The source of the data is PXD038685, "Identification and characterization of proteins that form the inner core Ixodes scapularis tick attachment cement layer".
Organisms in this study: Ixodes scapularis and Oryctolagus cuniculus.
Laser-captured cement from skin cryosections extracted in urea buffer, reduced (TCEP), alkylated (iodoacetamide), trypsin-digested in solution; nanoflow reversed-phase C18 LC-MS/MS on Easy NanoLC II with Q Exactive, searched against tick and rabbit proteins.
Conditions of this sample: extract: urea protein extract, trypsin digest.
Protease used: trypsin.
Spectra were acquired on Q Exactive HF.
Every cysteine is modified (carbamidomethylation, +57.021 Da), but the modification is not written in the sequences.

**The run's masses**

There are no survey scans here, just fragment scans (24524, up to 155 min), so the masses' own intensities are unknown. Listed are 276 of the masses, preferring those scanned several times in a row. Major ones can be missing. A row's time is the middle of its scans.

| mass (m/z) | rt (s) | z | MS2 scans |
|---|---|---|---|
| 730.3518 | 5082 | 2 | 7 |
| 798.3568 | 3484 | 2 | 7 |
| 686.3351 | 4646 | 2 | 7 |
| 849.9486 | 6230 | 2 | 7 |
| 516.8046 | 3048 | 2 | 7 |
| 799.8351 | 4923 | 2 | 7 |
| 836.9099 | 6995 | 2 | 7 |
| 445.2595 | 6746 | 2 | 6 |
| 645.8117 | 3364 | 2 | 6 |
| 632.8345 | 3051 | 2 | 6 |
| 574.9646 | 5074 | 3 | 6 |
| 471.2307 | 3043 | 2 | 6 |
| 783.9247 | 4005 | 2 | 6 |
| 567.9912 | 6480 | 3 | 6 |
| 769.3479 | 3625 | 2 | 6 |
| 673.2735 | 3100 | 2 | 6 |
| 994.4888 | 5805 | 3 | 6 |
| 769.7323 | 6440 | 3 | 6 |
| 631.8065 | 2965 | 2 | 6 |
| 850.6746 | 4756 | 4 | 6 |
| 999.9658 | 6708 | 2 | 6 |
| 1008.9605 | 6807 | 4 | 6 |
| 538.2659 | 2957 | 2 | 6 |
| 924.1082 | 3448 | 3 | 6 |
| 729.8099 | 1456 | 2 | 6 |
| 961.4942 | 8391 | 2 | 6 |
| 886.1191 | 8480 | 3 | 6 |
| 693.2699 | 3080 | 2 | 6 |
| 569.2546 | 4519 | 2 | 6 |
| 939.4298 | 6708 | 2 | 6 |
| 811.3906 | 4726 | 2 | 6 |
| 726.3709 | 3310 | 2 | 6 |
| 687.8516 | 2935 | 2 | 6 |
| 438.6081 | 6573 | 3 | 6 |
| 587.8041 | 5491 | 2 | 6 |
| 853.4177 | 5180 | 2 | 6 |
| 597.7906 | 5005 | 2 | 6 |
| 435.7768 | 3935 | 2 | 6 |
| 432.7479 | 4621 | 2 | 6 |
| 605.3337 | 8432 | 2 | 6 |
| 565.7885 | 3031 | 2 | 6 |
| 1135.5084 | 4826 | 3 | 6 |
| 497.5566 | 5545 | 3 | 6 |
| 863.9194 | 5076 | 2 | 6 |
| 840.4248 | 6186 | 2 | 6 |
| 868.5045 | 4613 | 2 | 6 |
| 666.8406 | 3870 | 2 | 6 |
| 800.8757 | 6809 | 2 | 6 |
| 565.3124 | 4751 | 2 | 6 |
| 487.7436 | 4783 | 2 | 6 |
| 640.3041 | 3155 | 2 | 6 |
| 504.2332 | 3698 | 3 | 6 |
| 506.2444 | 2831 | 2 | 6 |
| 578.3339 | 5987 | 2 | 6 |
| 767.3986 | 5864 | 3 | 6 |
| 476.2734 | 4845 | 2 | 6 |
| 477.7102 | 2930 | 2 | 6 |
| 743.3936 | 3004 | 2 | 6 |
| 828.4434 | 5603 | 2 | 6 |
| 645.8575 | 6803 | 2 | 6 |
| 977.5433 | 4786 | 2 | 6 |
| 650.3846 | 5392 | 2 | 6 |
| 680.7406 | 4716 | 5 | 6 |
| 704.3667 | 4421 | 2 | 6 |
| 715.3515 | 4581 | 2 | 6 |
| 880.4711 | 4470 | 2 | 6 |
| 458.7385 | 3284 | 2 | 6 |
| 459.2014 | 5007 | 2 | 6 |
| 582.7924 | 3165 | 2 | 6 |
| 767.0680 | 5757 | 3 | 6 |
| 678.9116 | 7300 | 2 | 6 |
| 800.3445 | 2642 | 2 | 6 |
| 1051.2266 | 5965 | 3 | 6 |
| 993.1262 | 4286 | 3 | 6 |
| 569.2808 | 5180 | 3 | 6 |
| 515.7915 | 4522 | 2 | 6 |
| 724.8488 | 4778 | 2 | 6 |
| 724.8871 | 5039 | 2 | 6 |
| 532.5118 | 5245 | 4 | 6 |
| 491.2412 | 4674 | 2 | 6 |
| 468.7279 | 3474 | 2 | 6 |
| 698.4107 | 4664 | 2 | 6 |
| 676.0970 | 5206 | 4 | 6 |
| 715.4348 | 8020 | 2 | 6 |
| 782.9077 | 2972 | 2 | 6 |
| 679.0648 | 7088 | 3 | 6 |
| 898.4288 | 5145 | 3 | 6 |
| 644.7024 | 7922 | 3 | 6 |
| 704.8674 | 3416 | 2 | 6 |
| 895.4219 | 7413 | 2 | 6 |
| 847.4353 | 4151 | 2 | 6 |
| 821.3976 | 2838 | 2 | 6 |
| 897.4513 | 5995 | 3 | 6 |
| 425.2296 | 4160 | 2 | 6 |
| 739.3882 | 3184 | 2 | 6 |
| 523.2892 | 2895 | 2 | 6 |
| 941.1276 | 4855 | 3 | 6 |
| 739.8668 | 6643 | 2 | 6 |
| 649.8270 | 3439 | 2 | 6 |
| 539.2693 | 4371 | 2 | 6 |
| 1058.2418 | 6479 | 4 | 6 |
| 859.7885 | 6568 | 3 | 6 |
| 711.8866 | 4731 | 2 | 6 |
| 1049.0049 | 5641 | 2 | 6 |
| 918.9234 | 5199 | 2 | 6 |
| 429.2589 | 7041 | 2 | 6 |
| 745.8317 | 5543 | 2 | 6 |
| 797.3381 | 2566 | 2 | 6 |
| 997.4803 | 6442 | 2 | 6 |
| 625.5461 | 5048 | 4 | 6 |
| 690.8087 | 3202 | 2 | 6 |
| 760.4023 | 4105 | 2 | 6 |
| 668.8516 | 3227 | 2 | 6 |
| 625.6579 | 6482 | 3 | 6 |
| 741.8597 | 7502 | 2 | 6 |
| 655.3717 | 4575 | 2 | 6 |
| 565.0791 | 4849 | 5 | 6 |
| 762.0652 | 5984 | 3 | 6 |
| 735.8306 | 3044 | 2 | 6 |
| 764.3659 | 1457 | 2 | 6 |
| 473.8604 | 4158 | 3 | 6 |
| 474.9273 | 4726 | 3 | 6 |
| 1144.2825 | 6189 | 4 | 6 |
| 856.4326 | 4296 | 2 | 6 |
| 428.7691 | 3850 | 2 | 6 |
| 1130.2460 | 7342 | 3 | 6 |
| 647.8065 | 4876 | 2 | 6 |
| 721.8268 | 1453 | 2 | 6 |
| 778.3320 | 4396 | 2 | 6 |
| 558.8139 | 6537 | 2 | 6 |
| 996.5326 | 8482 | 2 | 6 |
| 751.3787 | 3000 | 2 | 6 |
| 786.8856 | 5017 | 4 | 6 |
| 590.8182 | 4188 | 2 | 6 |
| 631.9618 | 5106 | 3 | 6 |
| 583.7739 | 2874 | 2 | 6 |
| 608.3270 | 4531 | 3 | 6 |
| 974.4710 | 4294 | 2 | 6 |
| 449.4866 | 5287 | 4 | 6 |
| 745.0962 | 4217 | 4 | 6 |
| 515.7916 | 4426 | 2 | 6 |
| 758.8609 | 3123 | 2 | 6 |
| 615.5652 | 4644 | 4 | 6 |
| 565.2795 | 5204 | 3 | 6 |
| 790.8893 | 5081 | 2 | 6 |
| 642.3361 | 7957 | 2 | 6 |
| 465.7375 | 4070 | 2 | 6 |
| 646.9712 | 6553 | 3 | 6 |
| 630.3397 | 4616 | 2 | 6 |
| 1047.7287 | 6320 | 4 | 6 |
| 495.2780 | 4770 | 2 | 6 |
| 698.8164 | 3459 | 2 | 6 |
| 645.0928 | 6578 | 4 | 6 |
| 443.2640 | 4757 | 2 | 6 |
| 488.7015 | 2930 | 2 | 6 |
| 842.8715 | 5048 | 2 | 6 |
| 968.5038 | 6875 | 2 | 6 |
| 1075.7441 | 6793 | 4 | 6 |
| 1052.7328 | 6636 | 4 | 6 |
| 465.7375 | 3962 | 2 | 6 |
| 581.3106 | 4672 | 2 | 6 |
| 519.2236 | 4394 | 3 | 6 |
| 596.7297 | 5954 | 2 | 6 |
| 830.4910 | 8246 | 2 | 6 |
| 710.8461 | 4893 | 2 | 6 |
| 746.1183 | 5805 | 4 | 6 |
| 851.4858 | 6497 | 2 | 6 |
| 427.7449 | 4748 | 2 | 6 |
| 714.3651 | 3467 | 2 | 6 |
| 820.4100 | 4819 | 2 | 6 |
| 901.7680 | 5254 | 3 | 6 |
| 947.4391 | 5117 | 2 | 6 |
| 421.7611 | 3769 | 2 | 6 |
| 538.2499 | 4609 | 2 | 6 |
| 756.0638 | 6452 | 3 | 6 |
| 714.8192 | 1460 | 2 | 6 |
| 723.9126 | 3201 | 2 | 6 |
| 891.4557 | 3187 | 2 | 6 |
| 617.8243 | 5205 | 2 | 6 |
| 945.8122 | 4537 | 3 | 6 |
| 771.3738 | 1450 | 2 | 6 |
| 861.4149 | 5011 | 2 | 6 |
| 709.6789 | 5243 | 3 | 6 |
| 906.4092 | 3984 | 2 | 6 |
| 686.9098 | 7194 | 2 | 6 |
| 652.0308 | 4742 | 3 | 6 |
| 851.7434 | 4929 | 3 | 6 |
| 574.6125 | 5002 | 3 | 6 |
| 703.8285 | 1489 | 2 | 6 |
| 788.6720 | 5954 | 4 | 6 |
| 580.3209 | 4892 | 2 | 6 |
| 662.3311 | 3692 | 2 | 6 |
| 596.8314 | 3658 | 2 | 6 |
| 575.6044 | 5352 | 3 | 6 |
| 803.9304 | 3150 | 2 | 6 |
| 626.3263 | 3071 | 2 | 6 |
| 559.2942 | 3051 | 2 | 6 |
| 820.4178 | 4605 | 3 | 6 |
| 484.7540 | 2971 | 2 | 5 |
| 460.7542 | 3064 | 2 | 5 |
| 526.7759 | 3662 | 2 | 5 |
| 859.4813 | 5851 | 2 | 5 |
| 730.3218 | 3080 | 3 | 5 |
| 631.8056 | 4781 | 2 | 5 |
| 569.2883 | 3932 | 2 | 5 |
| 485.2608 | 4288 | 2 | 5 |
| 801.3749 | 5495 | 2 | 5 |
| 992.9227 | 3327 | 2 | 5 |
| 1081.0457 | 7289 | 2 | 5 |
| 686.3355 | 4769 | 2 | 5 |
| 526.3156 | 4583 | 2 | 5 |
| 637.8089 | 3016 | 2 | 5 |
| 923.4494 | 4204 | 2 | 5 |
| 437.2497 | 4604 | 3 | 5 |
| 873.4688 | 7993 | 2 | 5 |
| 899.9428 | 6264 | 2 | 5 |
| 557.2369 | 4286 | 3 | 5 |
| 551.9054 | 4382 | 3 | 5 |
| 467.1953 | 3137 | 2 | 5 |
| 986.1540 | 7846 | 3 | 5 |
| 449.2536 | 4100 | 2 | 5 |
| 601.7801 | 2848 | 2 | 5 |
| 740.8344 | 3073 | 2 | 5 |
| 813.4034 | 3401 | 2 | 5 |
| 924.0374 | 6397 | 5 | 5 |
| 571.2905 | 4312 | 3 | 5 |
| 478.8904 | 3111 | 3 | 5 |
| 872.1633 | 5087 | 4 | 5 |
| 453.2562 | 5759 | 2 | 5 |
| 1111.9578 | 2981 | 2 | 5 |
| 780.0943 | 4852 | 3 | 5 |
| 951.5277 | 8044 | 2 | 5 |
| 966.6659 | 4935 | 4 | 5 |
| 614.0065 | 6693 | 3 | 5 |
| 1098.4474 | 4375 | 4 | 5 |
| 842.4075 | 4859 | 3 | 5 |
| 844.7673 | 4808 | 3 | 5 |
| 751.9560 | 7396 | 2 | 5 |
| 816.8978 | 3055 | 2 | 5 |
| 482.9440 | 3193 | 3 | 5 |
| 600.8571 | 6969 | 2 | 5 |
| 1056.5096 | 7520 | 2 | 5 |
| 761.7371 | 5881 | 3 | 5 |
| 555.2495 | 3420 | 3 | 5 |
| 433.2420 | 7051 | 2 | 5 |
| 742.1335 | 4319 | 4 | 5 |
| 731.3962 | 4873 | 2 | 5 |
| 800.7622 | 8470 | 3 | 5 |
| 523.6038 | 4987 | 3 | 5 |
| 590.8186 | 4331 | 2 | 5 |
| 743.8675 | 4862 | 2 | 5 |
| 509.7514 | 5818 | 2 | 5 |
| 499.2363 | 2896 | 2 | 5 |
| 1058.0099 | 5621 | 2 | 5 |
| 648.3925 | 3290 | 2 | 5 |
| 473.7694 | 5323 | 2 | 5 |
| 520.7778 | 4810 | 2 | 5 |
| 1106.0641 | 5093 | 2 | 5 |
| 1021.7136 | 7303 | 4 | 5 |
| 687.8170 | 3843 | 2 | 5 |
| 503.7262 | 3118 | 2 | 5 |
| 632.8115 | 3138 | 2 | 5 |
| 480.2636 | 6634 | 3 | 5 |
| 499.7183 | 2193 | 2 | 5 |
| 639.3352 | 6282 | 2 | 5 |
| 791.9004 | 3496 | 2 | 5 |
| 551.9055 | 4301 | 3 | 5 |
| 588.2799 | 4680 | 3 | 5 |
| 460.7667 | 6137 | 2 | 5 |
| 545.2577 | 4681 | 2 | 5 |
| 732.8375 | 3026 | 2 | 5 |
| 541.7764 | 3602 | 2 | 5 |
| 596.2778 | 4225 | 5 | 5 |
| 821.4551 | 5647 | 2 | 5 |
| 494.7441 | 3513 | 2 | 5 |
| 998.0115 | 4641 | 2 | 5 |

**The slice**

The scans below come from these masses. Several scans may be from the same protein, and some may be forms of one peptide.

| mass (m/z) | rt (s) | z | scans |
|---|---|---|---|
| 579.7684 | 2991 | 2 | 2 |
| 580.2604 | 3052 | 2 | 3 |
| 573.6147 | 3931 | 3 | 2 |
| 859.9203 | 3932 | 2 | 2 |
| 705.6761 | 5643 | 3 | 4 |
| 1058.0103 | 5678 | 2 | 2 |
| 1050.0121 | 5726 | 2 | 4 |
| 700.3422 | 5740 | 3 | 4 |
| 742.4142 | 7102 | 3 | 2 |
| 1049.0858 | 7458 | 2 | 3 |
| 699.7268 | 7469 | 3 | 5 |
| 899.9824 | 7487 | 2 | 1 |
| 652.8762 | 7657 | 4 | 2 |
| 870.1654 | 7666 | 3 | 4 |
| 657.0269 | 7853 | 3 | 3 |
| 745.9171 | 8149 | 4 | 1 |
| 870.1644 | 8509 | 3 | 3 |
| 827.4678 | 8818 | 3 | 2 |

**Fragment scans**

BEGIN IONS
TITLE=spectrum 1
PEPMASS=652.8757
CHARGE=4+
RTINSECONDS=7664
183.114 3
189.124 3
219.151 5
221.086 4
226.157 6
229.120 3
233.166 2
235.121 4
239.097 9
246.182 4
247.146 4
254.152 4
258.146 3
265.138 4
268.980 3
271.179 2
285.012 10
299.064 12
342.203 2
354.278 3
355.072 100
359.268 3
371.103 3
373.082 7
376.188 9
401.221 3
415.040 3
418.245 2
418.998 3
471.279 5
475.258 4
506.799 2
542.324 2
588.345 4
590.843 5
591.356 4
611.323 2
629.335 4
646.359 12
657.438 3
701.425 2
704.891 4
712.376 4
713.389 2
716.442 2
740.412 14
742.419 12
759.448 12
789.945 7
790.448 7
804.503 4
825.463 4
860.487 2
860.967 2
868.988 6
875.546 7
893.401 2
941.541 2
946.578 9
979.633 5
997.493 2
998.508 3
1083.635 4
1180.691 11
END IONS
Interpreted peaks: 246.182 is y2; 254.152 is b2-NH3; 258.146 is int SAV; 271.179 is b2; 342.203 is int LDL; 359.268 is y3; 376.188 is int FLD; 401.221 is b3-NH3; 418.245 is b3; 471.279 is b8-H2O++; 475.258 is int VFLD; 506.799 is b9-H2O++; 542.324 is y10++; 590.843 is y11++; 629.335 is b5-NH3; 646.359 is b5; 657.438 is y6; 704.891 is y13++; 740.412 is y14++; 742.419 is b6-NH3; 759.448 is b6; 789.945 is y15++; 790.448 is y15++ 13C; 804.503 is y7; 825.463 is y16++; 868.988 is y17++; 875.546 is y8; 941.541 is b8-H2O; 946.578 is y9; 1083.635 is y10; 1180.691 is y11
Putative IDs:
- (carb)-KVFLDLLSAVANNPHAAFGLQLVK (50%)
- K(carb)VFLDLLSAVANNPHAAFGLQLVK (40%)
Protein: a variant or close relative of Putative vitellogenin-2 (A0A4D5RG15)

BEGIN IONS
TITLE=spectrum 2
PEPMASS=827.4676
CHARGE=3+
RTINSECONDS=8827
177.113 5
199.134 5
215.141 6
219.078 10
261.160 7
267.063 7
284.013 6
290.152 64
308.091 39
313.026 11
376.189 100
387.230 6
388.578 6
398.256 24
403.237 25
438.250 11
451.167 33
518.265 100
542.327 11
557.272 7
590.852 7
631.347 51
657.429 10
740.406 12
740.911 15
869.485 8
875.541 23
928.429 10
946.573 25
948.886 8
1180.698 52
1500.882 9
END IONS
Interpreted peaks: 261.160 is int FL; 290.152 is b2; 376.189 is int FLD; 403.237 is b3; 518.265 is b4; 542.327 is y10++; 590.852 is y11++; 631.347 is b5; 657.429 is y6; 740.406 is y14++; 740.911 is y14++ 13C; 875.541 is y8; 946.573 is y9; 1180.698 is y11
Putative IDs:
- (carb)-VFLDLLSAVANNPHAAFGLQLVK (40%)
Protein: a variant or close relative of Putative vitellogenin-2 (A0A4D5RG15), if the peptide is right

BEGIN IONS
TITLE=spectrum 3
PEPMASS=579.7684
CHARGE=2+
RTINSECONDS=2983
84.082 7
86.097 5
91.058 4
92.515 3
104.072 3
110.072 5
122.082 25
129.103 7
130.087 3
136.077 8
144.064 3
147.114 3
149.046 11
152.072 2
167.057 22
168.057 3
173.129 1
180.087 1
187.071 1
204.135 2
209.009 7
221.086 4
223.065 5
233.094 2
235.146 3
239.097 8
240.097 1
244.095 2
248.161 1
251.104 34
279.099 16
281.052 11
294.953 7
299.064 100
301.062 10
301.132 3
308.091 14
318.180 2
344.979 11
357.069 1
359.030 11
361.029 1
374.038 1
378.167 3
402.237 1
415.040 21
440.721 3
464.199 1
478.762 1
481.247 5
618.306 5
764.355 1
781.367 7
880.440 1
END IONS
Interpreted peaks: 84.082 is imm K-NH3; 110.072 is imm H; 129.103 is y1-H2O; 130.087 is y1-NH3; 136.077 is imm Y; 147.114 is y1; 204.135 is y2; 251.104 is a2; 279.099 is b2; 318.180 is y3; 378.167 is b3; 440.721 is y7++; 464.199 is int YHY; 481.247 is y4; 618.306 is y5; 781.367 is y6; 880.440 is y7
Putative IDs:
- DYVYHYNGK (99%)
Protein: Putative vitellogenin-2 (A0A4D5RG15)

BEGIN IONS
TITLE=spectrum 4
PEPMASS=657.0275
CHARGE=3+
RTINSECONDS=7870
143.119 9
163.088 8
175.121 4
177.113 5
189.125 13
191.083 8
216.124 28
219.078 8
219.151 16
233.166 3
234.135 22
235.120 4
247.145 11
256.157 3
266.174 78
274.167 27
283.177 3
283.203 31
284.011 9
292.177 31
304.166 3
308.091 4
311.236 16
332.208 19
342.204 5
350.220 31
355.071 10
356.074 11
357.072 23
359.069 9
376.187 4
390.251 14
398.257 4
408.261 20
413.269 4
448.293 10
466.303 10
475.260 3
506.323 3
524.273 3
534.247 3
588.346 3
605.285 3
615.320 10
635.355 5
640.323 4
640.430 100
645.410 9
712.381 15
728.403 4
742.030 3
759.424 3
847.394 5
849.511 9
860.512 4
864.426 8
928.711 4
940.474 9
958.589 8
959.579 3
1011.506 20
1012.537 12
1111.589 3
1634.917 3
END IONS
Interpreted peaks: 189.125 is y2; 219.151 is a2; 247.145 is b2; 475.260 is b4; 588.346 is b5; 615.320 is y6; 712.381 is y7; 940.474 is y9; 1011.506 is y10
Putative IDs:
- VFLDLLSAVANNPHAAFGL (90%)
Protein: a variant or close relative of Putative vitellogenin-2 (A0A4D5RG15)

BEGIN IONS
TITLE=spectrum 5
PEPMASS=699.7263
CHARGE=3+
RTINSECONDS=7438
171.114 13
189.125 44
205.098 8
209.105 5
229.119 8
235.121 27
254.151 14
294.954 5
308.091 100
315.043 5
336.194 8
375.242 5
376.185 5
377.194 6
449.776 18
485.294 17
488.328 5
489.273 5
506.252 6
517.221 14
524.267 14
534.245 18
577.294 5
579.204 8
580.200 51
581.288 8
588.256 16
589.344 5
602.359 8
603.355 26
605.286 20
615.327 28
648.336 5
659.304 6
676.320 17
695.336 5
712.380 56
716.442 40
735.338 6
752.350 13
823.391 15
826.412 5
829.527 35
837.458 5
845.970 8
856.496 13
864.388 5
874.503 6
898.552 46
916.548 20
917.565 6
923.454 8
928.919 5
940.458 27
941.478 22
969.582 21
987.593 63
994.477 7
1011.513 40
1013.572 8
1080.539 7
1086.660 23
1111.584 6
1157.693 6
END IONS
Compared with scan 4, the neutral mass is about 128.10 Da heavier. Recurring here: that scan's y2, y6, y7, y9 and y10. Moved by the same mass: scan 4's b2 to 375.242 (b3 here), b4 to 603.355 (b5 here), b5 to 716.442 (b6 here).
Interpreted peaks: 171.114 is y2-H2O; 189.125 is y2; 205.098 is int FG; 209.105 is int HA; 229.119 is int LD; 235.121 is int PH; 336.194 is y3; 375.242 is b3; 377.194 is int PHAA; 449.776 is b8-H2O++; 485.294 is b9-H2O++; 488.328 is b4; 489.273 is int FLDL; 506.252 is y10++; 524.267 is int PHAAF; 581.288 is int PHAAFG; 603.355 is b5; 615.327 is y6; 712.380 is y7; 716.442 is b6; 826.412 is y8; 829.527 is b7; 837.458 is b16-NH3++; 845.970 is b16++; 898.552 is b8-H2O; 916.548 is b8; 923.454 is y9-NH3; 940.458 is y9; 969.582 is b9-H2O; 987.593 is b9; 994.477 is y10-NH3; 1011.513 is y10; 1086.660 is b10; 1157.693 is b11
Putative IDs:
- KVFLDLLSAVANNPHAAFGL (99%)
Protein: a variant or close relative of Putative vitellogenin-2 (A0A4D5RG15)

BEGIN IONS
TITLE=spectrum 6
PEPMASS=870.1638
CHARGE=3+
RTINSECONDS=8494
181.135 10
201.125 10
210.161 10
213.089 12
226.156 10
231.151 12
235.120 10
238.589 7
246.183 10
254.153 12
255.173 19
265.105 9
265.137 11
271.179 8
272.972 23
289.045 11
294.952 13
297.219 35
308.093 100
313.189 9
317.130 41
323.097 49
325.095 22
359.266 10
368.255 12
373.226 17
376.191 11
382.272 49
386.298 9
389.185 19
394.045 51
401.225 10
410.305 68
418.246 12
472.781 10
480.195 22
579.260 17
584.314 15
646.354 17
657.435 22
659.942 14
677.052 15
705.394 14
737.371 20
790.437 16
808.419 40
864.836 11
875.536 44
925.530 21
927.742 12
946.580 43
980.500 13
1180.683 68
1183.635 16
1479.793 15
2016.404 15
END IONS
Interpreted peaks: 246.183 is y2; 254.153 is b2-NH3; 271.179 is b2; 359.266 is y3; 376.191 is int FLD; 401.225 is b3-NH3; 418.246 is b3; 646.354 is b5; 657.435 is y6; 875.536 is y8; 925.530 is y18++; 946.580 is y9; 1180.683 is y11; 1479.793 is y14
Putative IDs:
- K(carb)VFLDLLSAVANNPHAAFGLQLVK (25%)
- (carb)-KVFLDLLSAVANNPHAAFGLQLVK (15%)
Protein: a variant or close relative of Putative vitellogenin-2 (A0A4D5RG15), if the peptide is right

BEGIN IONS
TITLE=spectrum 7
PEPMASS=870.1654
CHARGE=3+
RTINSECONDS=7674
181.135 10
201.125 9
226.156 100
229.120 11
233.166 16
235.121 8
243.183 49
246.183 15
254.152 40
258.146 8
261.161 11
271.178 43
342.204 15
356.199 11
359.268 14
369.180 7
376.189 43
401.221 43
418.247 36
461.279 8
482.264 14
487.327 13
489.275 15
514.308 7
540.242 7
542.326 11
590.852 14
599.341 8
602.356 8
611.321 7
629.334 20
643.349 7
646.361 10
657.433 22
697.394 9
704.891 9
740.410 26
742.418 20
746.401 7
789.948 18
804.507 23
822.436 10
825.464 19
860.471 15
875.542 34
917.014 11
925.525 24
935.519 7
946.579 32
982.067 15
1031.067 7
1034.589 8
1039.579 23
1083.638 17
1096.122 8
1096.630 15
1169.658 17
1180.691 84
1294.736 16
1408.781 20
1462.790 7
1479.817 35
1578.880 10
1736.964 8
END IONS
Interpreted peaks: 201.125 is int LS; 229.120 is int LD; 233.166 is int FL-CO; 235.121 is int PH; 243.183 is a2; 246.183 is y2; 254.152 is b2-NH3; 258.146 is int SAV; 261.161 is int FL; 271.178 is b2; 342.204 is int LDL; 359.268 is y3; 376.189 is int FLD; 401.221 is b3-NH3; 418.247 is b3; 487.327 is y4; 489.275 is int FLDL; 514.308 is b4-NH3; 542.326 is y10++; 590.852 is y11++; 629.334 is b5-NH3; 646.361 is b5; 657.433 is y6; 704.891 is y13++; 740.410 is y14++; 742.418 is b6-NH3; 789.948 is y15++; 804.507 is y7; 825.464 is y16++; 860.471 is y17-NH3++; 875.542 is y8; 917.014 is y18-NH3++; 925.525 is y18++; 946.579 is y9; 982.067 is y19++; 1031.067 is y20-NH3++; 1039.579 is y20++; 1083.638 is y10; 1096.122 is y21++; 1096.630 is y21++ 13C; 1169.658 is y22++; 1180.691 is y11; 1294.736 is y12; 1408.781 is y13; 1462.790 is y14-NH3; 1479.817 is y14; 1578.880 is y15; 1736.964 is y17
Putative IDs:
- K(carb)VFLDLLSAVANNPHAAFGLQLVK (85%)
- (carb)-KVFLDLLSAVANNPHAAFGLQLVK (5%)
Protein: a variant or close relative of Putative vitellogenin-2 (A0A4D5RG15)

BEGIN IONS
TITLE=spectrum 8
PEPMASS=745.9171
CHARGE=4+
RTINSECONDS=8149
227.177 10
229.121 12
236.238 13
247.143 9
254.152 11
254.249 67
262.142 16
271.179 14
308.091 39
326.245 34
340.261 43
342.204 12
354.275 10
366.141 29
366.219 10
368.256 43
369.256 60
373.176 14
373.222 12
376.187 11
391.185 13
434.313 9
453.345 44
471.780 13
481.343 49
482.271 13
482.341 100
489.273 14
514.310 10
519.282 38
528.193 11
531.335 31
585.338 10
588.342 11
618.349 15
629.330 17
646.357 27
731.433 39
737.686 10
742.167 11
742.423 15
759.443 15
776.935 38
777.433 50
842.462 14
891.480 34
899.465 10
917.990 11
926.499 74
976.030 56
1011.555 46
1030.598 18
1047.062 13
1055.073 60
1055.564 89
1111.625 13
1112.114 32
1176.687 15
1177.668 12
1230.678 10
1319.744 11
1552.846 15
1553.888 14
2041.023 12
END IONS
Relative to scan 7, this peptide measures about 372.16 Da heavier. Shared peaks include scan 7's b2 and b5. Shifted by that mass, divided by the ion's charge: that scan's y2 to 618.349 (y5 here), y3 to 731.433 (y6 here), y7 to 1176.687 (y10 here), y11 to 1552.846 (y14 here), y11++ to 776.935 (y14++ here).
Interpreted peaks: 254.152 is b2-NH3; 262.142 is y2; 271.179 is b2; 342.204 is int LDL; 366.219 is y6++; 373.176 is y3-H2O; 376.187 is int FLD; 391.185 is y3; 471.780 is b8-NH3++; 489.273 is int FLDL; 514.310 is b4-NH3; 519.282 is y4; 531.335 is b4; 618.349 is y5; 629.330 is b5-NH3; 646.357 is b5; 731.433 is y6; 742.423 is b6-NH3; 759.443 is b6; 776.935 is y14++; 777.433 is y14++ 13C; 842.462 is y7-NH3; 917.990 is y17-NH3++; 926.499 is y17++; 976.030 is y18++; 1011.555 is y19++; 1030.598 is b9; 1055.073 is y20++; 1111.625 is y21++; 1176.687 is y10; 1230.678 is y11-NH3; 1552.846 is y14
Putative IDs:
- K(carb)VFLDLLSAVANNPHAAFGLQLVKEDK (75%)
- (carb)-KVFLDLLSAVANNPHAAFGLQLVKEDK (15%)
Protein: a variant or close relative of Putative vitellogenin-2 (A0A4D5RG15)

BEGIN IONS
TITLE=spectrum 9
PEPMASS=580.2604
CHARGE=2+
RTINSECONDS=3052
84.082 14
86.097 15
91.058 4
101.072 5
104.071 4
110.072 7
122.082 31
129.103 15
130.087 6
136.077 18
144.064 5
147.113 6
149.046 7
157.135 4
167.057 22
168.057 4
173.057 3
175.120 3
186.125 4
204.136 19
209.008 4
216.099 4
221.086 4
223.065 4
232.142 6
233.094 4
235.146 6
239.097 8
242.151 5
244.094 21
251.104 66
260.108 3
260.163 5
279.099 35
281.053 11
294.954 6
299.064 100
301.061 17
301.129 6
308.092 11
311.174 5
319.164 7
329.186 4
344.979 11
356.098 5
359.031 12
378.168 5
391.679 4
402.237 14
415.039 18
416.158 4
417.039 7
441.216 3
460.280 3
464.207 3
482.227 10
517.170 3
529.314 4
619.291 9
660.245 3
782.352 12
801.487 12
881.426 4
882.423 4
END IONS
Relative to scan 3, the neutral mass is about 0.98 Da heavier. Recurring here: that scan's b2, b3, y1 and y2. Shifted by that mass: scan 3's y3 to 319.164, y4 to 482.227, y5 to 619.291, y6 to 782.352, y7 to 881.426.
Interpreted peaks: 84.082 is imm K-NH3; 110.072 is imm H; 129.103 is y1-H2O; 130.087 is y1-NH3; 136.077 is imm Y; 147.113 is y1; 186.125 is y2-H2O; 204.136 is y2; 251.104 is a2; 279.099 is b2; 319.164 is y3; 378.168 is b3; 391.679 is y6++; 416.158 is int HYN(deam); 441.216 is y7++; 482.227 is y4; 619.291 is y5; 782.352 is y6; 881.426 is y7; 882.423 is y7 13C
Putative IDs:
- DYVYHYN(deam)GK (99%)
Protein: Putative vitellogenin-2 (A0A4D5RG15)

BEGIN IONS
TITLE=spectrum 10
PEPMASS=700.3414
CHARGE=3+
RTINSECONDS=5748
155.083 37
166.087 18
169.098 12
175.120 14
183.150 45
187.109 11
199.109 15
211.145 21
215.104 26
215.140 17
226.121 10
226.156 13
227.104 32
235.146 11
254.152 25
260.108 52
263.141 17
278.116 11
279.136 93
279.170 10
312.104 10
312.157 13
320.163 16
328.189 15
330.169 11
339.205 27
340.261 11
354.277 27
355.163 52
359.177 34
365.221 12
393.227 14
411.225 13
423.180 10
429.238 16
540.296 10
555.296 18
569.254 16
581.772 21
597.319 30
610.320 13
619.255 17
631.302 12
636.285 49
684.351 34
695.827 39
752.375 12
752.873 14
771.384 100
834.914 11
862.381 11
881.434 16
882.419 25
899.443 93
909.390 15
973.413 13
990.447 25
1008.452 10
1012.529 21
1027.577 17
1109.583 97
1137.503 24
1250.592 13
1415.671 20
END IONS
Interpreted peaks: 175.120 is y1; 183.150 is int PL-CO; 199.109 is int PE-CO; 211.145 is int PL; 226.121 is int QP; 227.104 is int PE; 235.146 is int VY-CO; 260.108 is b2; 263.141 is int VY; 278.116 is int YN; 339.205 is int QPL; 355.163 is int PEQ; 359.177 is b3; 393.227 is y3; 540.296 is y4; 555.296 is y10++; 597.319 is y5; 610.320 is y11-H2O++; 619.255 is b5-NH3; 636.285 is b5; 684.351 is y6; 771.384 is y7; 862.381 is b7; 881.434 is y8-H2O; 882.419 is y8-NH3; 899.443 is y8; 973.413 is b8-NH3; 990.447 is b8; 1012.529 is y9; 1109.583 is y10; 1415.671 is b12
Putative IDs:
- MQVYNPEQPLQSSGFAFR (99%)
Protein: Putative vitellogenin-2 (A0A4D5RG15)

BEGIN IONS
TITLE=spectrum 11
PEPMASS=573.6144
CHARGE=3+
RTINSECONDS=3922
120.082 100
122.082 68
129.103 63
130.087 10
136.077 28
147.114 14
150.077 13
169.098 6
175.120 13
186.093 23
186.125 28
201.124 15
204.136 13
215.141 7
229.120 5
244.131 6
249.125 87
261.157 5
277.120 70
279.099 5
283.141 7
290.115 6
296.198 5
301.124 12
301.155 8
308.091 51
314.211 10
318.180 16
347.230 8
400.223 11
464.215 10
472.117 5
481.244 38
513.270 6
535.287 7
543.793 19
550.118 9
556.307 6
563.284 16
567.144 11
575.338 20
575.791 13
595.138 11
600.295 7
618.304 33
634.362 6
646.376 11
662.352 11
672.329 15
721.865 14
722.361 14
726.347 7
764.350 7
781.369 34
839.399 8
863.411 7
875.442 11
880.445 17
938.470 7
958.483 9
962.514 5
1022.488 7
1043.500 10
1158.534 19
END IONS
Compared with scan 3, the neutral mass is about 560.30 Da heavier. Shared peaks include that scan's y1, y2, y3, y4, y5, y6 and y7. Shifted by that mass: that scan's b2 to 839.399 (b7 here), b3 to 938.470 (b8 here).
Interpreted peaks: 120.082 is imm F; 129.103 is y1-H2O; 130.087 is y1-NH3; 136.077 is imm Y; 147.114 is y1; 186.125 is y2-H2O; 201.124 is int EV-CO; 204.136 is y2; 229.120 is int EV; 244.131 is int KD; 249.125 is a2; 277.120 is b2; 279.099 is int DY; 301.155 is y3-NH3; 318.180 is y3; 400.223 is int VGKD; 464.215 is y4-NH3; 481.244 is y4; 618.304 is y5; 672.329 is y11++; 721.865 is y12++; 722.361 is y12++ 13C; 764.350 is y6-NH3; 781.369 is y6; 839.399 is b7; 863.411 is y7-NH3; 880.445 is y7; 938.470 is b8; 1043.500 is y8; 1158.534 is y9
Putative IDs:
- FEVGKDYVYHYNGK (99%)
Protein: Putative vitellogenin-2 (A0A4D5RG15)

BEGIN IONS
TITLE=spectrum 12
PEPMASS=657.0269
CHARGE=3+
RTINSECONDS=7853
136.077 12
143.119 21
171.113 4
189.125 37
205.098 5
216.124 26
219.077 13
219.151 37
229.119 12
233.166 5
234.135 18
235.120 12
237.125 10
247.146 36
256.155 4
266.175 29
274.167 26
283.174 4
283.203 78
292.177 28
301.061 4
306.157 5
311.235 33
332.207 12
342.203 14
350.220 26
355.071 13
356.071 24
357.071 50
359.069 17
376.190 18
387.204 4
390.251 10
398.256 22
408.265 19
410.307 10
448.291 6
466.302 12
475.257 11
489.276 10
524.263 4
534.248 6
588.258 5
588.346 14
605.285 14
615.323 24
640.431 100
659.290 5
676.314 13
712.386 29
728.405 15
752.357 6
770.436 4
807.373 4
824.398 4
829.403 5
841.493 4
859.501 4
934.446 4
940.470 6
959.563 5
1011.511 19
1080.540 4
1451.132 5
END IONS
The same precursor as scan 4 and at about the same time. Shared peaks include scan 4's b2, b4, b5, y2, y6, y7, y9 and y10.
Interpreted peaks: 171.113 is y2-H2O; 189.125 is y2; 219.151 is a2; 247.146 is b2; 306.157 is int PHA; 342.203 is int LDL; 376.190 is int FLD; 475.257 is b4; 489.276 is int FLDL; 524.263 is int PHAAF; 588.346 is b5; 615.323 is y6; 712.386 is y7; 841.493 is b8-H2O; 859.501 is b8; 940.470 is y9; 1011.511 is y10
Putative IDs:
- VFLDLLSAVANNPHAAFGL (99%)
Protein: a variant or close relative of Putative vitellogenin-2 (A0A4D5RG15)

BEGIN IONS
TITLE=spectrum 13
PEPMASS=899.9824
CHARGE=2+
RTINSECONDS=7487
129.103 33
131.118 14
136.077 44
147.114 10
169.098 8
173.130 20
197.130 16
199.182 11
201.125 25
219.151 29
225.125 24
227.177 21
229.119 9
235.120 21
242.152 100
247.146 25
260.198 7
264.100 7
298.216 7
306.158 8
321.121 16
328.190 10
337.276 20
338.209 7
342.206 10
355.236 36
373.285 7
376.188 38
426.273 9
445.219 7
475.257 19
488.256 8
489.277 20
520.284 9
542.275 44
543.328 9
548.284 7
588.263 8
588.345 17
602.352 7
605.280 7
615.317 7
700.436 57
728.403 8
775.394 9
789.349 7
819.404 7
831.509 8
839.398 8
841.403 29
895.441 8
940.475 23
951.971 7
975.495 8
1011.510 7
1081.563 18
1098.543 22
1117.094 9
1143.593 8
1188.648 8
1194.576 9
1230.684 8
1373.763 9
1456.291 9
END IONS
Relative to scan 12, the neutral mass is about 170.11 Da lighter. The peaks in common include that scan's b2, b4 and b5. Moved by the same mass: that scan's y6 to 445.219 (y4 here), y7 to 542.275 (y5 here), y10 to 841.403 (y8 here).
Interpreted peaks: 219.151 is a2; 242.152 is int AVA; 247.146 is b2; 306.158 is int PHA; 342.206 is int LDL; 376.188 is int FLD; 445.219 is y4; 475.257 is b4; 489.277 is int FLDL; 542.275 is y5; 588.345 is b5; 841.403 is y8; 940.475 is y9; 1011.510 is y10; 1098.543 is y11
Putative IDs:
- VFLDLLSAVANNPHAAF (99%)
Protein: a variant or close relative of Putative vitellogenin-2 (A0A4D5RG15)

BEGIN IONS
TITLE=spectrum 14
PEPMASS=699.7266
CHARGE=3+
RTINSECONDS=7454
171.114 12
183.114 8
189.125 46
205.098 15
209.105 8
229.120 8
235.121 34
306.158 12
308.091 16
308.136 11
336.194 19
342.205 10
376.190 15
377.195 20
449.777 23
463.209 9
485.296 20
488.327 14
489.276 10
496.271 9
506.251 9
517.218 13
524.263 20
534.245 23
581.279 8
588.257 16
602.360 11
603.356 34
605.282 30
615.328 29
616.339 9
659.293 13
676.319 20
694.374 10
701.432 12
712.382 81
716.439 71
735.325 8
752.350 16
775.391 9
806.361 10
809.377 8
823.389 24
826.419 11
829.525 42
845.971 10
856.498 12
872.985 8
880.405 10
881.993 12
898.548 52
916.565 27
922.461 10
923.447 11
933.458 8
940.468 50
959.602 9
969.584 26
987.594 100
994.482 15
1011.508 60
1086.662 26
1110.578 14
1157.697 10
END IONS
Same precursor as scan 5 and at about the same time. The peaks in common include that scan's b16++, y2, y3, y6, y7, y8, y9 and y10.
Interpreted peaks: 171.114 is y2-H2O; 189.125 is y2; 205.098 is int FG; 209.105 is int HA; 229.120 is int LD; 235.121 is int PH; 306.158 is int PHA; 336.194 is y3; 342.205 is int LDL; 376.190 is int FLD; 377.195 is int PHAA; 449.777 is b8-H2O++; 463.209 is int NNPH; 485.296 is b9-H2O++; 488.327 is b4; 489.276 is int FLDL; 524.263 is int PHAAF; 603.356 is b5; 615.328 is y6; 712.382 is y7; 716.439 is b6; 826.419 is y8; 829.525 is b7; 845.971 is b16++; 872.985 is b17-NH3++; 898.548 is b8-H2O; 916.565 is b8; 923.447 is y9-NH3; 940.468 is y9; 959.602 is a9; 969.584 is b9-H2O; 987.594 is b9; 994.482 is y10-NH3; 1011.508 is y10; 1086.662 is b10; 1110.578 is y11; 1157.697 is b11
Putative IDs:
- KVFLDLLSAVANNPHAAFGL (99%)
Protein: a variant or close relative of Putative vitellogenin-2 (A0A4D5RG15)

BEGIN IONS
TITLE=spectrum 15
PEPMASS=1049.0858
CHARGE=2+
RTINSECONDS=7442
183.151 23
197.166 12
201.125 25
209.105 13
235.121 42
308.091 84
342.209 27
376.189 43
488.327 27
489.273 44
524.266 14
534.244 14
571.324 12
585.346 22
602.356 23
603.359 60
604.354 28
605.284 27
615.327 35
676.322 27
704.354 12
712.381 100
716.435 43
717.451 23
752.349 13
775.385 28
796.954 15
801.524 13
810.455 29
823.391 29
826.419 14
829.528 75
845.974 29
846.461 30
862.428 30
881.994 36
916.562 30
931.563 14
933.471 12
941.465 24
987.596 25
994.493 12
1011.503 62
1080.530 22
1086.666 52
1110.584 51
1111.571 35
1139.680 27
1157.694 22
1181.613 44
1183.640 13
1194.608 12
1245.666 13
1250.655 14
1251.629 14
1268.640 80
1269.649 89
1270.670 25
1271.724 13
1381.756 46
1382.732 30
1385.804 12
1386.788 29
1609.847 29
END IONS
The same neutral mass as scan 5, at another charge and at about the same time. Recurring here: that scan's b9, b10, b11, b16++, y6, y7, y8 and y10.
Interpreted peaks: 201.125 is int LS; 209.105 is int HA; 235.121 is int PH; 376.189 is int FLD; 488.327 is b4; 489.273 is int FLDL; 524.266 is int PHAAF; 585.346 is b5-H2O; 603.359 is b5; 615.327 is y6; 712.381 is y7; 716.435 is b6; 801.524 is a7; 810.455 is b15++; 826.419 is y8; 829.528 is b7; 845.974 is b16++; 916.562 is b8; 987.596 is b9; 994.493 is y10-NH3; 1011.503 is y10; 1086.666 is b10; 1110.584 is y11; 1139.680 is b11-H2O; 1157.694 is b11; 1181.613 is y12; 1250.655 is y13-H2O; 1251.629 is y13-NH3; 1268.640 is y13; 1269.649 is y13 13C; 1271.724 is b12; 1381.756 is y14; 1385.804 is b13; 1609.847 is y16
Putative IDs:
- KVFLDLLSAVANNPHAAFGL (99%)
Protein: a variant or close relative of Putative vitellogenin-2 (A0A4D5RG15)

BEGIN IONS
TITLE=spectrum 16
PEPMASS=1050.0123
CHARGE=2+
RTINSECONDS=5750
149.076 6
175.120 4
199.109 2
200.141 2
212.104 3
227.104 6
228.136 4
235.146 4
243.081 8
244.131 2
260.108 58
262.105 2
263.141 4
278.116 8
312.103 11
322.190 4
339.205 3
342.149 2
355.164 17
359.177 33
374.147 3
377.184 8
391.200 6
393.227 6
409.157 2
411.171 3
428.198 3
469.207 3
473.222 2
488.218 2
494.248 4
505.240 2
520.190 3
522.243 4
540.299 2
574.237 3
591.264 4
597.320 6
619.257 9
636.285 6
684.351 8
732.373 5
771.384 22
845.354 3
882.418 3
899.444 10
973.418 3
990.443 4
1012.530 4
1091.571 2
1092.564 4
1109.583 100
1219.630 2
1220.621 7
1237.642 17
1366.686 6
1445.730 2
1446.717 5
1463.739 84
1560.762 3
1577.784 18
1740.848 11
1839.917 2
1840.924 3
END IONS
The same neutral mass as scan 10, at another charge and at about the same time. Recurring here: scan 10's y3, y4, y5, y6, y7, y8, y9 and y10.
Interpreted peaks: 175.120 is y1; 199.109 is int PE-CO; 200.141 is int QV-CO; 212.104 is int NP; 227.104 is int PE; 228.136 is int QV; 235.146 is int VY-CO; 243.081 is b2-NH3; 260.108 is b2; 263.141 is int VY; 278.116 is int YN; 322.190 is y2; 339.205 is int QPL; 342.149 is b3-NH3; 355.164 is int PEQ; 359.177 is b3; 377.184 is int VYN; 391.200 is int QVY; 393.227 is y3; 469.207 is int NPEQ; 494.248 is a4; 522.243 is b4; 540.299 is y4; 597.320 is y5; 619.257 is b5-NH3; 636.285 is b5; 684.351 is y6; 732.373 is y13++; 771.384 is y7; 845.354 is b7-NH3; 882.418 is y8-NH3; 899.444 is y8; 973.418 is b8-NH3; 990.443 is b8; 1012.530 is y9; 1091.571 is y10-H2O; 1092.564 is y10-NH3; 1109.583 is y10; 1219.630 is y11-H2O; 1220.621 is y11-NH3; 1237.642 is y11; 1366.686 is y12; 1445.730 is y13-H2O; 1446.717 is y13-NH3; 1463.739 is y13; 1560.762 is y14-NH3; 1577.784 is y14; 1740.848 is y15; 1839.917 is y16; 1840.924 is y16 13C
Putative IDs:
- MQVYNPEQPLQSSGFAFR (99%)
Protein: Putative vitellogenin-2 (A0A4D5RG15)

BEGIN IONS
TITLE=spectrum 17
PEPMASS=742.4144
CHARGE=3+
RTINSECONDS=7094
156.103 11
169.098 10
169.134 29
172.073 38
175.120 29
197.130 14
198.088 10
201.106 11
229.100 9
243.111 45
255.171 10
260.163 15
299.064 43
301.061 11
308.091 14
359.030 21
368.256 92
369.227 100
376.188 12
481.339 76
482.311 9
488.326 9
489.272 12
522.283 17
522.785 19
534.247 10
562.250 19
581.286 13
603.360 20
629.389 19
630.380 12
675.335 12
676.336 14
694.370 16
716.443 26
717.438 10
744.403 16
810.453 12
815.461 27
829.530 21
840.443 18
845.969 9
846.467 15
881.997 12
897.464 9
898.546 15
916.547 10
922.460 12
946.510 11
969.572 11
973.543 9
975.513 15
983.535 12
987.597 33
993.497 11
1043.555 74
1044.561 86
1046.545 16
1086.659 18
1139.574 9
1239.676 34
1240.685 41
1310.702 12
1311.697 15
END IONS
Against scan 14, this peptide measures about 128.06 Da heavier. Recurring here: scan 14's b4, b5, b6, b7, b8, b9, b10 and b16++. Moved by the same mass: scan 14's y7 to 840.443 (y8 here), y10 to 1139.574 (y11 here).
Interpreted peaks: 260.163 is y2; 488.326 is b4; 603.360 is b5; 716.443 is b6; 810.453 is b15++; 829.530 is b7; 840.443 is y8; 845.969 is b16++; 846.467 is b16++ 13C; 898.546 is b8-H2O; 916.547 is b8; 946.510 is b18-NH3++; 969.572 is b9-H2O; 983.535 is b19++; 987.597 is b9; 1086.659 is b10; 1139.574 is y11
Putative IDs:
- KVFLDLLSAVANNPHAAFGLQ (99%)
Protein: a variant or close relative of Putative vitellogenin-2 (A0A4D5RG15)

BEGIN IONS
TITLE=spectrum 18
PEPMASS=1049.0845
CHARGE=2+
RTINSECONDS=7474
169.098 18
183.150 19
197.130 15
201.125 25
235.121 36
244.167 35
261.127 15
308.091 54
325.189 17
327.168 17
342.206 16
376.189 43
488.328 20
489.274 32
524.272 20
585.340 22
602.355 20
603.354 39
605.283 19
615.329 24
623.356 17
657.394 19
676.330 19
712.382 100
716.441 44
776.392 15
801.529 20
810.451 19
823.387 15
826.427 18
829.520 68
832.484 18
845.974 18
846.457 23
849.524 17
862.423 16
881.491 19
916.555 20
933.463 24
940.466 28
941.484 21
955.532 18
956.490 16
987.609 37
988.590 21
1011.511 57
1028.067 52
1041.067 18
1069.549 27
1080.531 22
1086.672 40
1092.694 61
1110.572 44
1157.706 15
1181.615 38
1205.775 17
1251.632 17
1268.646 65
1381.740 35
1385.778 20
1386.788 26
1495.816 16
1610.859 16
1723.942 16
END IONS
The same precursor as scan 15. The peaks in common include scan 15's y6, y7, y8, y10, y11, y12, y13 and y14.
Interpreted peaks: 201.125 is int LS; 235.121 is int PH; 342.206 is int LDL; 376.189 is int FLD; 488.328 is b4; 489.274 is int FLDL; 585.340 is b5-H2O; 603.354 is b5; 615.329 is y6; 712.382 is y7; 716.441 is b6; 801.529 is a7; 810.451 is b15++; 826.427 is y8; 829.520 is b7; 845.974 is b16++; 881.491 is b17++; 916.555 is b8; 940.466 is y9; 987.609 is b9; 1011.511 is y10; 1086.672 is b10; 1110.572 is y11; 1157.706 is b11; 1181.615 is y12; 1251.632 is y13-NH3; 1268.646 is y13; 1381.740 is y14; 1385.778 is b13; 1386.788 is b13 13C
Putative IDs:
- KVFLDLLSAVANNPHAAFGL (99%)
Protein: a variant or close relative of Putative vitellogenin-2 (A0A4D5RG15)

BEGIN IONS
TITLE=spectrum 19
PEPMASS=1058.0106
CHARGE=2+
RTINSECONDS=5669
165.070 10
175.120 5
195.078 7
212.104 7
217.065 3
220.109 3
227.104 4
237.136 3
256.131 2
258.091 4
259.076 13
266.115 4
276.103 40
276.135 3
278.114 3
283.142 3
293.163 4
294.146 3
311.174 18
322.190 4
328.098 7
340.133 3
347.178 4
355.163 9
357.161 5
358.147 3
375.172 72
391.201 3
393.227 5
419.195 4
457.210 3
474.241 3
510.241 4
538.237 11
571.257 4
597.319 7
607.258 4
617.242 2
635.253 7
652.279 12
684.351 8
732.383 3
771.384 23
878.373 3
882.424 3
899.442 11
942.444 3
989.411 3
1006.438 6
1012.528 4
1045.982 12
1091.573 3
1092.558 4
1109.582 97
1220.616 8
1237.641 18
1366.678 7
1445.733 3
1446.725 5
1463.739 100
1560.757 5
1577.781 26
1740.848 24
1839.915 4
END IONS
Compared with scan 16, the neutral mass is about 16.00 Da heavier. Shared peaks include that scan's y9, y10, y11, y12, y13, y14, y15 and y16. Shifted by that mass: scan 16's b2 to 276.103, b3 to 375.172, b4 to 538.237, b5 to 652.279, b8 to 1006.438.
Interpreted peaks: 175.120 is y1; 212.104 is b2-CH4SO; 227.104 is int PE; 258.091 is b2-H2O; 259.076 is b2-NH3; 276.103 is b2; 276.135 is int GFA; 278.114 is int YN; 311.174 is b3-CH4SO; 322.190 is y2; 347.178 is a3; 355.163 is int PEQ; 357.161 is b3-H2O; 358.147 is b3-NH3; 375.172 is b3; 391.201 is int QVY; 393.227 is y3; 474.241 is b4-CH4SO; 510.241 is a4; 538.237 is b4; 597.319 is y5; 635.253 is b5-NH3; 652.279 is b5; 684.351 is y6; 771.384 is y7; 878.373 is b7; 882.424 is y8-NH3; 899.442 is y8; 942.444 is b8-CH4SO; 989.411 is b8-NH3; 1006.438 is b8; 1012.528 is y9; 1091.573 is y10-H2O; 1092.558 is y10-NH3; 1109.582 is y10; 1220.616 is y11-NH3; 1237.641 is y11; 1366.678 is y12; 1445.733 is y13-H2O; 1446.725 is y13-H2O 13C; 1463.739 is y13; 1560.757 is y14-NH3; 1577.781 is y14; 1740.848 is y15; 1839.915 is y16
Putative IDs:
- M(ox)QVYNPEQPLQSSGFAFR (99%)
Protein: Putative vitellogenin-2 (A0A4D5RG15)

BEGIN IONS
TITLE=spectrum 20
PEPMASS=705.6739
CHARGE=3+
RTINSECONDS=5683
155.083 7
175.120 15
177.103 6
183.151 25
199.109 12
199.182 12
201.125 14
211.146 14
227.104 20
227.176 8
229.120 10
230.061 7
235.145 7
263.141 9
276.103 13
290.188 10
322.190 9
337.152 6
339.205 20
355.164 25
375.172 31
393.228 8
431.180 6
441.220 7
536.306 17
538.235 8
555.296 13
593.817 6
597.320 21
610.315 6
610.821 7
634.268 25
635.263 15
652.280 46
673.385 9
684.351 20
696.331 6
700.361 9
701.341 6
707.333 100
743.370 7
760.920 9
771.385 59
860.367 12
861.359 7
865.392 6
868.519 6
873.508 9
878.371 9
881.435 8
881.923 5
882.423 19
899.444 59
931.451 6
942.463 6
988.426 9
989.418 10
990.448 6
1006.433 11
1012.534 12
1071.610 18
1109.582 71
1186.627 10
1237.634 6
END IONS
Same neutral mass as scan 19, in a different charge state and at about the same time. Recurring here: scan 19's y3, y5, y6, y7, y8, y9, y10 and y11.
Interpreted peaks: 175.120 is y1; 183.151 is int PL-CO; 199.109 is int PE-CO; 211.146 is int PL; 227.104 is int PE; 235.145 is int VY-CO; 263.141 is int VY; 276.103 is b2; 322.190 is y2; 337.152 is int PEQ-H2O; 339.205 is int QPL; 355.164 is int PEQ; 375.172 is b3; 393.228 is y3; 441.220 is y8-H2O++; 538.235 is b4; 555.296 is y10++; 597.320 is y5; 610.315 is y11-H2O++; 610.821 is y11-H2O++ 13C; 634.268 is b5-H2O; 652.280 is b5; 684.351 is y6; 771.385 is y7; 860.367 is b7-H2O; 861.359 is b7-NH3; 878.371 is b7; 881.435 is y8-H2O; 882.423 is y8-NH3; 899.444 is y8; 988.426 is b8-H2O; 989.418 is b8-NH3; 1006.433 is b8; 1012.534 is y9; 1109.582 is y10; 1237.634 is y11
Putative IDs:
- M(ox)QVYNPEQPLQSSGFAFR (99%)
Protein: Putative vitellogenin-2 (A0A4D5RG15)

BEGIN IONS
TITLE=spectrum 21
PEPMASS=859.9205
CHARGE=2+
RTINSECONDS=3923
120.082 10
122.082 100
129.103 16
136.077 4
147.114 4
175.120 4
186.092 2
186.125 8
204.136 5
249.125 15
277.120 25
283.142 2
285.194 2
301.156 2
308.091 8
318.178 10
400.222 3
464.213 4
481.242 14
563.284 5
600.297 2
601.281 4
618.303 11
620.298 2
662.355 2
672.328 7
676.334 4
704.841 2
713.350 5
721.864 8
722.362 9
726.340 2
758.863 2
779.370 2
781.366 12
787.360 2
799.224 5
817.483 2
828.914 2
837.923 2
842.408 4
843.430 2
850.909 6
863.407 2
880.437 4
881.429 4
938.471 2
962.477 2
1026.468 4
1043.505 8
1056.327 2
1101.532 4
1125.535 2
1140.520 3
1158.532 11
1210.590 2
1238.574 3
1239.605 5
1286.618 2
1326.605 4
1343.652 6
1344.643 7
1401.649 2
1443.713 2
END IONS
Same neutral mass as scan 11, at another charge and at about the same time. The peaks in common include scan 11's y4, y5, y6, y7, y8, y9, y11++ and y12++.
Interpreted peaks: 120.082 is imm F; 129.103 is y1-H2O; 136.077 is imm Y; 147.114 is y1; 186.125 is y2-H2O; 204.136 is y2; 249.125 is a2; 277.120 is b2; 285.194 is int VGK; 301.156 is y3-NH3; 318.178 is y3; 400.222 is int VGKD; 464.213 is y4-NH3; 481.242 is y4; 601.281 is y5-NH3; 618.303 is y5; 672.328 is y11++; 676.334 is b6; 713.350 is y12-NH3++; 721.864 is y12++; 722.362 is y12++ 13C; 781.366 is y6; 850.909 is precursor-H2O++; 863.407 is y7-NH3; 880.437 is y7; 938.471 is b8; 1026.468 is y8-NH3; 1043.505 is y8; 1101.532 is b9; 1140.520 is y9-H2O; 1158.532 is y9; 1210.590 is a10; 1238.574 is b10; 1286.618 is y10; 1326.605 is y11-NH3; 1343.652 is y11; 1401.649 is b11
Putative IDs:
- FEVGKDYVYHYNGK (99%)
Protein: Putative vitellogenin-2 (A0A4D5RG15)

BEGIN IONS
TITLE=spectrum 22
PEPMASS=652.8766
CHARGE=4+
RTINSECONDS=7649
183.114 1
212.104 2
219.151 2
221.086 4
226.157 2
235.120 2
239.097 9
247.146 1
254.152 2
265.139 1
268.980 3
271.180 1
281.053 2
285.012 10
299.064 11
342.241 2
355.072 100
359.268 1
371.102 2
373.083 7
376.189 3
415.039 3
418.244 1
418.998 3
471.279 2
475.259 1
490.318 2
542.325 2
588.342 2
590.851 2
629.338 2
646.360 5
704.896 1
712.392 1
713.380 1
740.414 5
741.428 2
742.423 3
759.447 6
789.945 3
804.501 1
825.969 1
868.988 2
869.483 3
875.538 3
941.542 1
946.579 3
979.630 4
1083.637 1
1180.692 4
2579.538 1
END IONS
The same neutral mass as scan 7, at another charge and at about the same time. A modification may sit on another residue here, which would move the fragments between the two sites. Recurring here: scan 7's y9, y10, y10++, y11, y11++, y13++, y14++ and y15++.
Interpreted peaks: 254.152 is b2-NH3; 271.180 is b2; 342.241 is y3-NH3; 359.268 is y3; 376.189 is int FLD; 418.244 is b3; 471.279 is b8-H2O++; 475.259 is int VFLD; 542.325 is y10++; 590.851 is y11++; 629.338 is b5-NH3; 646.360 is b5; 704.896 is y13++; 740.414 is y14++; 741.428 is b6-H2O; 742.423 is b6-NH3; 759.447 is b6; 789.945 is y15++; 804.501 is y7; 868.988 is y17++; 869.483 is y17++ 13C; 875.538 is y8; 941.542 is b8-H2O; 946.579 is y9; 1083.637 is y10; 1180.692 is y11
Putative IDs:
- (carb)-KVFLDLLSAVANNPHAAFGLQLVK (75%)
- K(carb)VFLDLLSAVANNPHAAFGLQLVK (15%)
Protein: a variant or close relative of Putative vitellogenin-2 (A0A4D5RG15)

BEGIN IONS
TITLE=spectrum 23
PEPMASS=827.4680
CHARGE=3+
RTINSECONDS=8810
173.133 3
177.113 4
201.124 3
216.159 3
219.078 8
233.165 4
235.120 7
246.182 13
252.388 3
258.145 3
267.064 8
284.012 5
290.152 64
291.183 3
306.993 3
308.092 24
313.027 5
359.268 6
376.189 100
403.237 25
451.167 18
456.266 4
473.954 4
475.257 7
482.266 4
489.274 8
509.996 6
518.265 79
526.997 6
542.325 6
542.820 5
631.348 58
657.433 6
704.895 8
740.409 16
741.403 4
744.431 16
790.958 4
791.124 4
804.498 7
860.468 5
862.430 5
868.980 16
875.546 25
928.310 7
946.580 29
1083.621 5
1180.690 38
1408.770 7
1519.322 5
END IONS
Relative to scan 7, this peptide measures about 128.09 Da lighter. Recurring here: scan 7's y8, y9, y10, y10++, y11, y13, y13++ and y14++. Moved by the same mass: that scan's b3 to 290.152 (b2 here), b5 to 518.265 (b4 here).
Interpreted peaks: 201.124 is int LS; 235.120 is int PH; 246.182 is y2; 258.145 is int SAV; 290.152 is b2; 359.268 is y3; 376.189 is int FLD; 403.237 is b3; 489.274 is int FLDL; 518.265 is b4; 542.325 is y10++; 631.348 is b5; 657.433 is y6; 704.895 is y13++; 740.409 is y14++; 744.431 is b6; 804.498 is y7; 860.468 is y17-NH3++; 868.980 is y17++; 875.546 is y8; 946.580 is y9; 1083.621 is y10; 1180.690 is y11; 1408.770 is y13
Putative IDs:
- (carb)-VFLDLLSAVANNPHAAFGLQLVK (90%)
Protein: a variant or close relative of Putative vitellogenin-2 (A0A4D5RG15)

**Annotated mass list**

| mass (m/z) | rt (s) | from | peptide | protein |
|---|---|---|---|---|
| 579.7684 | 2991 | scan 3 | DYVYHYNGK | Putative vitellogenin-2 (A0A4D5RG15) |
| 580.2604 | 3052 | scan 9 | DYVYHYN(deam)GK | Putative vitellogenin-2 (A0A4D5RG15) |
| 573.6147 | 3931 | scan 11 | FEVGKDYVYHYNGK | Putative vitellogenin-2 (A0A4D5RG15) |
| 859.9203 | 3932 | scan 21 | FEVGKDYVYHYNGK | Putative vitellogenin-2 (A0A4D5RG15) |
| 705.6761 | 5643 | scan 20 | M(ox)QVYNPEQPLQSSGFAFR | Putative vitellogenin-2 (A0A4D5RG15) |
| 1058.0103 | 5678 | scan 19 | M(ox)QVYNPEQPLQSSGFAFR | Putative vitellogenin-2 (A0A4D5RG15) |
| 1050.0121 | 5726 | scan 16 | MQVYNPEQPLQSSGFAFR | Putative vitellogenin-2 (A0A4D5RG15) |
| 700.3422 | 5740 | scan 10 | MQVYNPEQPLQSSGFAFR | Putative vitellogenin-2 (A0A4D5RG15) |
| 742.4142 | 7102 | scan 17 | KVFLDLLSAVANNPHAAFGLQ | a variant or close relative of Putative vitellogenin-2 (A0A4D5RG15) |
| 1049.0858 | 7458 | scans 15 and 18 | KVFLDLLSAVANNPHAAFGL | a variant or close relative of Putative vitellogenin-2 (A0A4D5RG15) |
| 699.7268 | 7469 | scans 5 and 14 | KVFLDLLSAVANNPHAAFGL | a variant or close relative of Putative vitellogenin-2 (A0A4D5RG15) |
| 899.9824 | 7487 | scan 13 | VFLDLLSAVANNPHAAF | a variant or close relative of Putative vitellogenin-2 (A0A4D5RG15) |
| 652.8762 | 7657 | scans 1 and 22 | (carb)-KVFLDLLSAVANNPHAAFGLQLVK (site uncertain) | a variant or close relative of Putative vitellogenin-2 (A0A4D5RG15) |
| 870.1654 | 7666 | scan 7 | K(carb)VFLDLLSAVANNPHAAFGLQLVK (site uncertain) | a variant or close relative of Putative vitellogenin-2 (A0A4D5RG15) |
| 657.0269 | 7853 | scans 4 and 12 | VFLDLLSAVANNPHAAFGL | a variant or close relative of Putative vitellogenin-2 (A0A4D5RG15) |
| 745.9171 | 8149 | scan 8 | K(carb)VFLDLLSAVANNPHAAFGLQLVKEDK (site uncertain) | a variant or close relative of Putative vitellogenin-2 (A0A4D5RG15) |
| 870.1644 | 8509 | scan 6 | K(carb)VFLDLLSAVANNPHAAFGLQLVK (only a guess) | a variant or close relative of Putative vitellogenin-2 (A0A4D5RG15), if the peptide is right |
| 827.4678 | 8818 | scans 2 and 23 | (carb)-VFLDLLSAVANNPHAAFGLQLVK | a variant or close relative of Putative vitellogenin-2 (A0A4D5RG15) |

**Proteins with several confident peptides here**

- Scans 1, 3, 4, 5, 7, 8, 9, 10, 11, 12, 13, 14, 15, 16, 17, 18, 19, 20, 21, 22 and 23: 10 peptides of Putative vitellogenin-2 (A0A4D5RG15) or of its close relatives. Scans 2 and 6 may belong here too.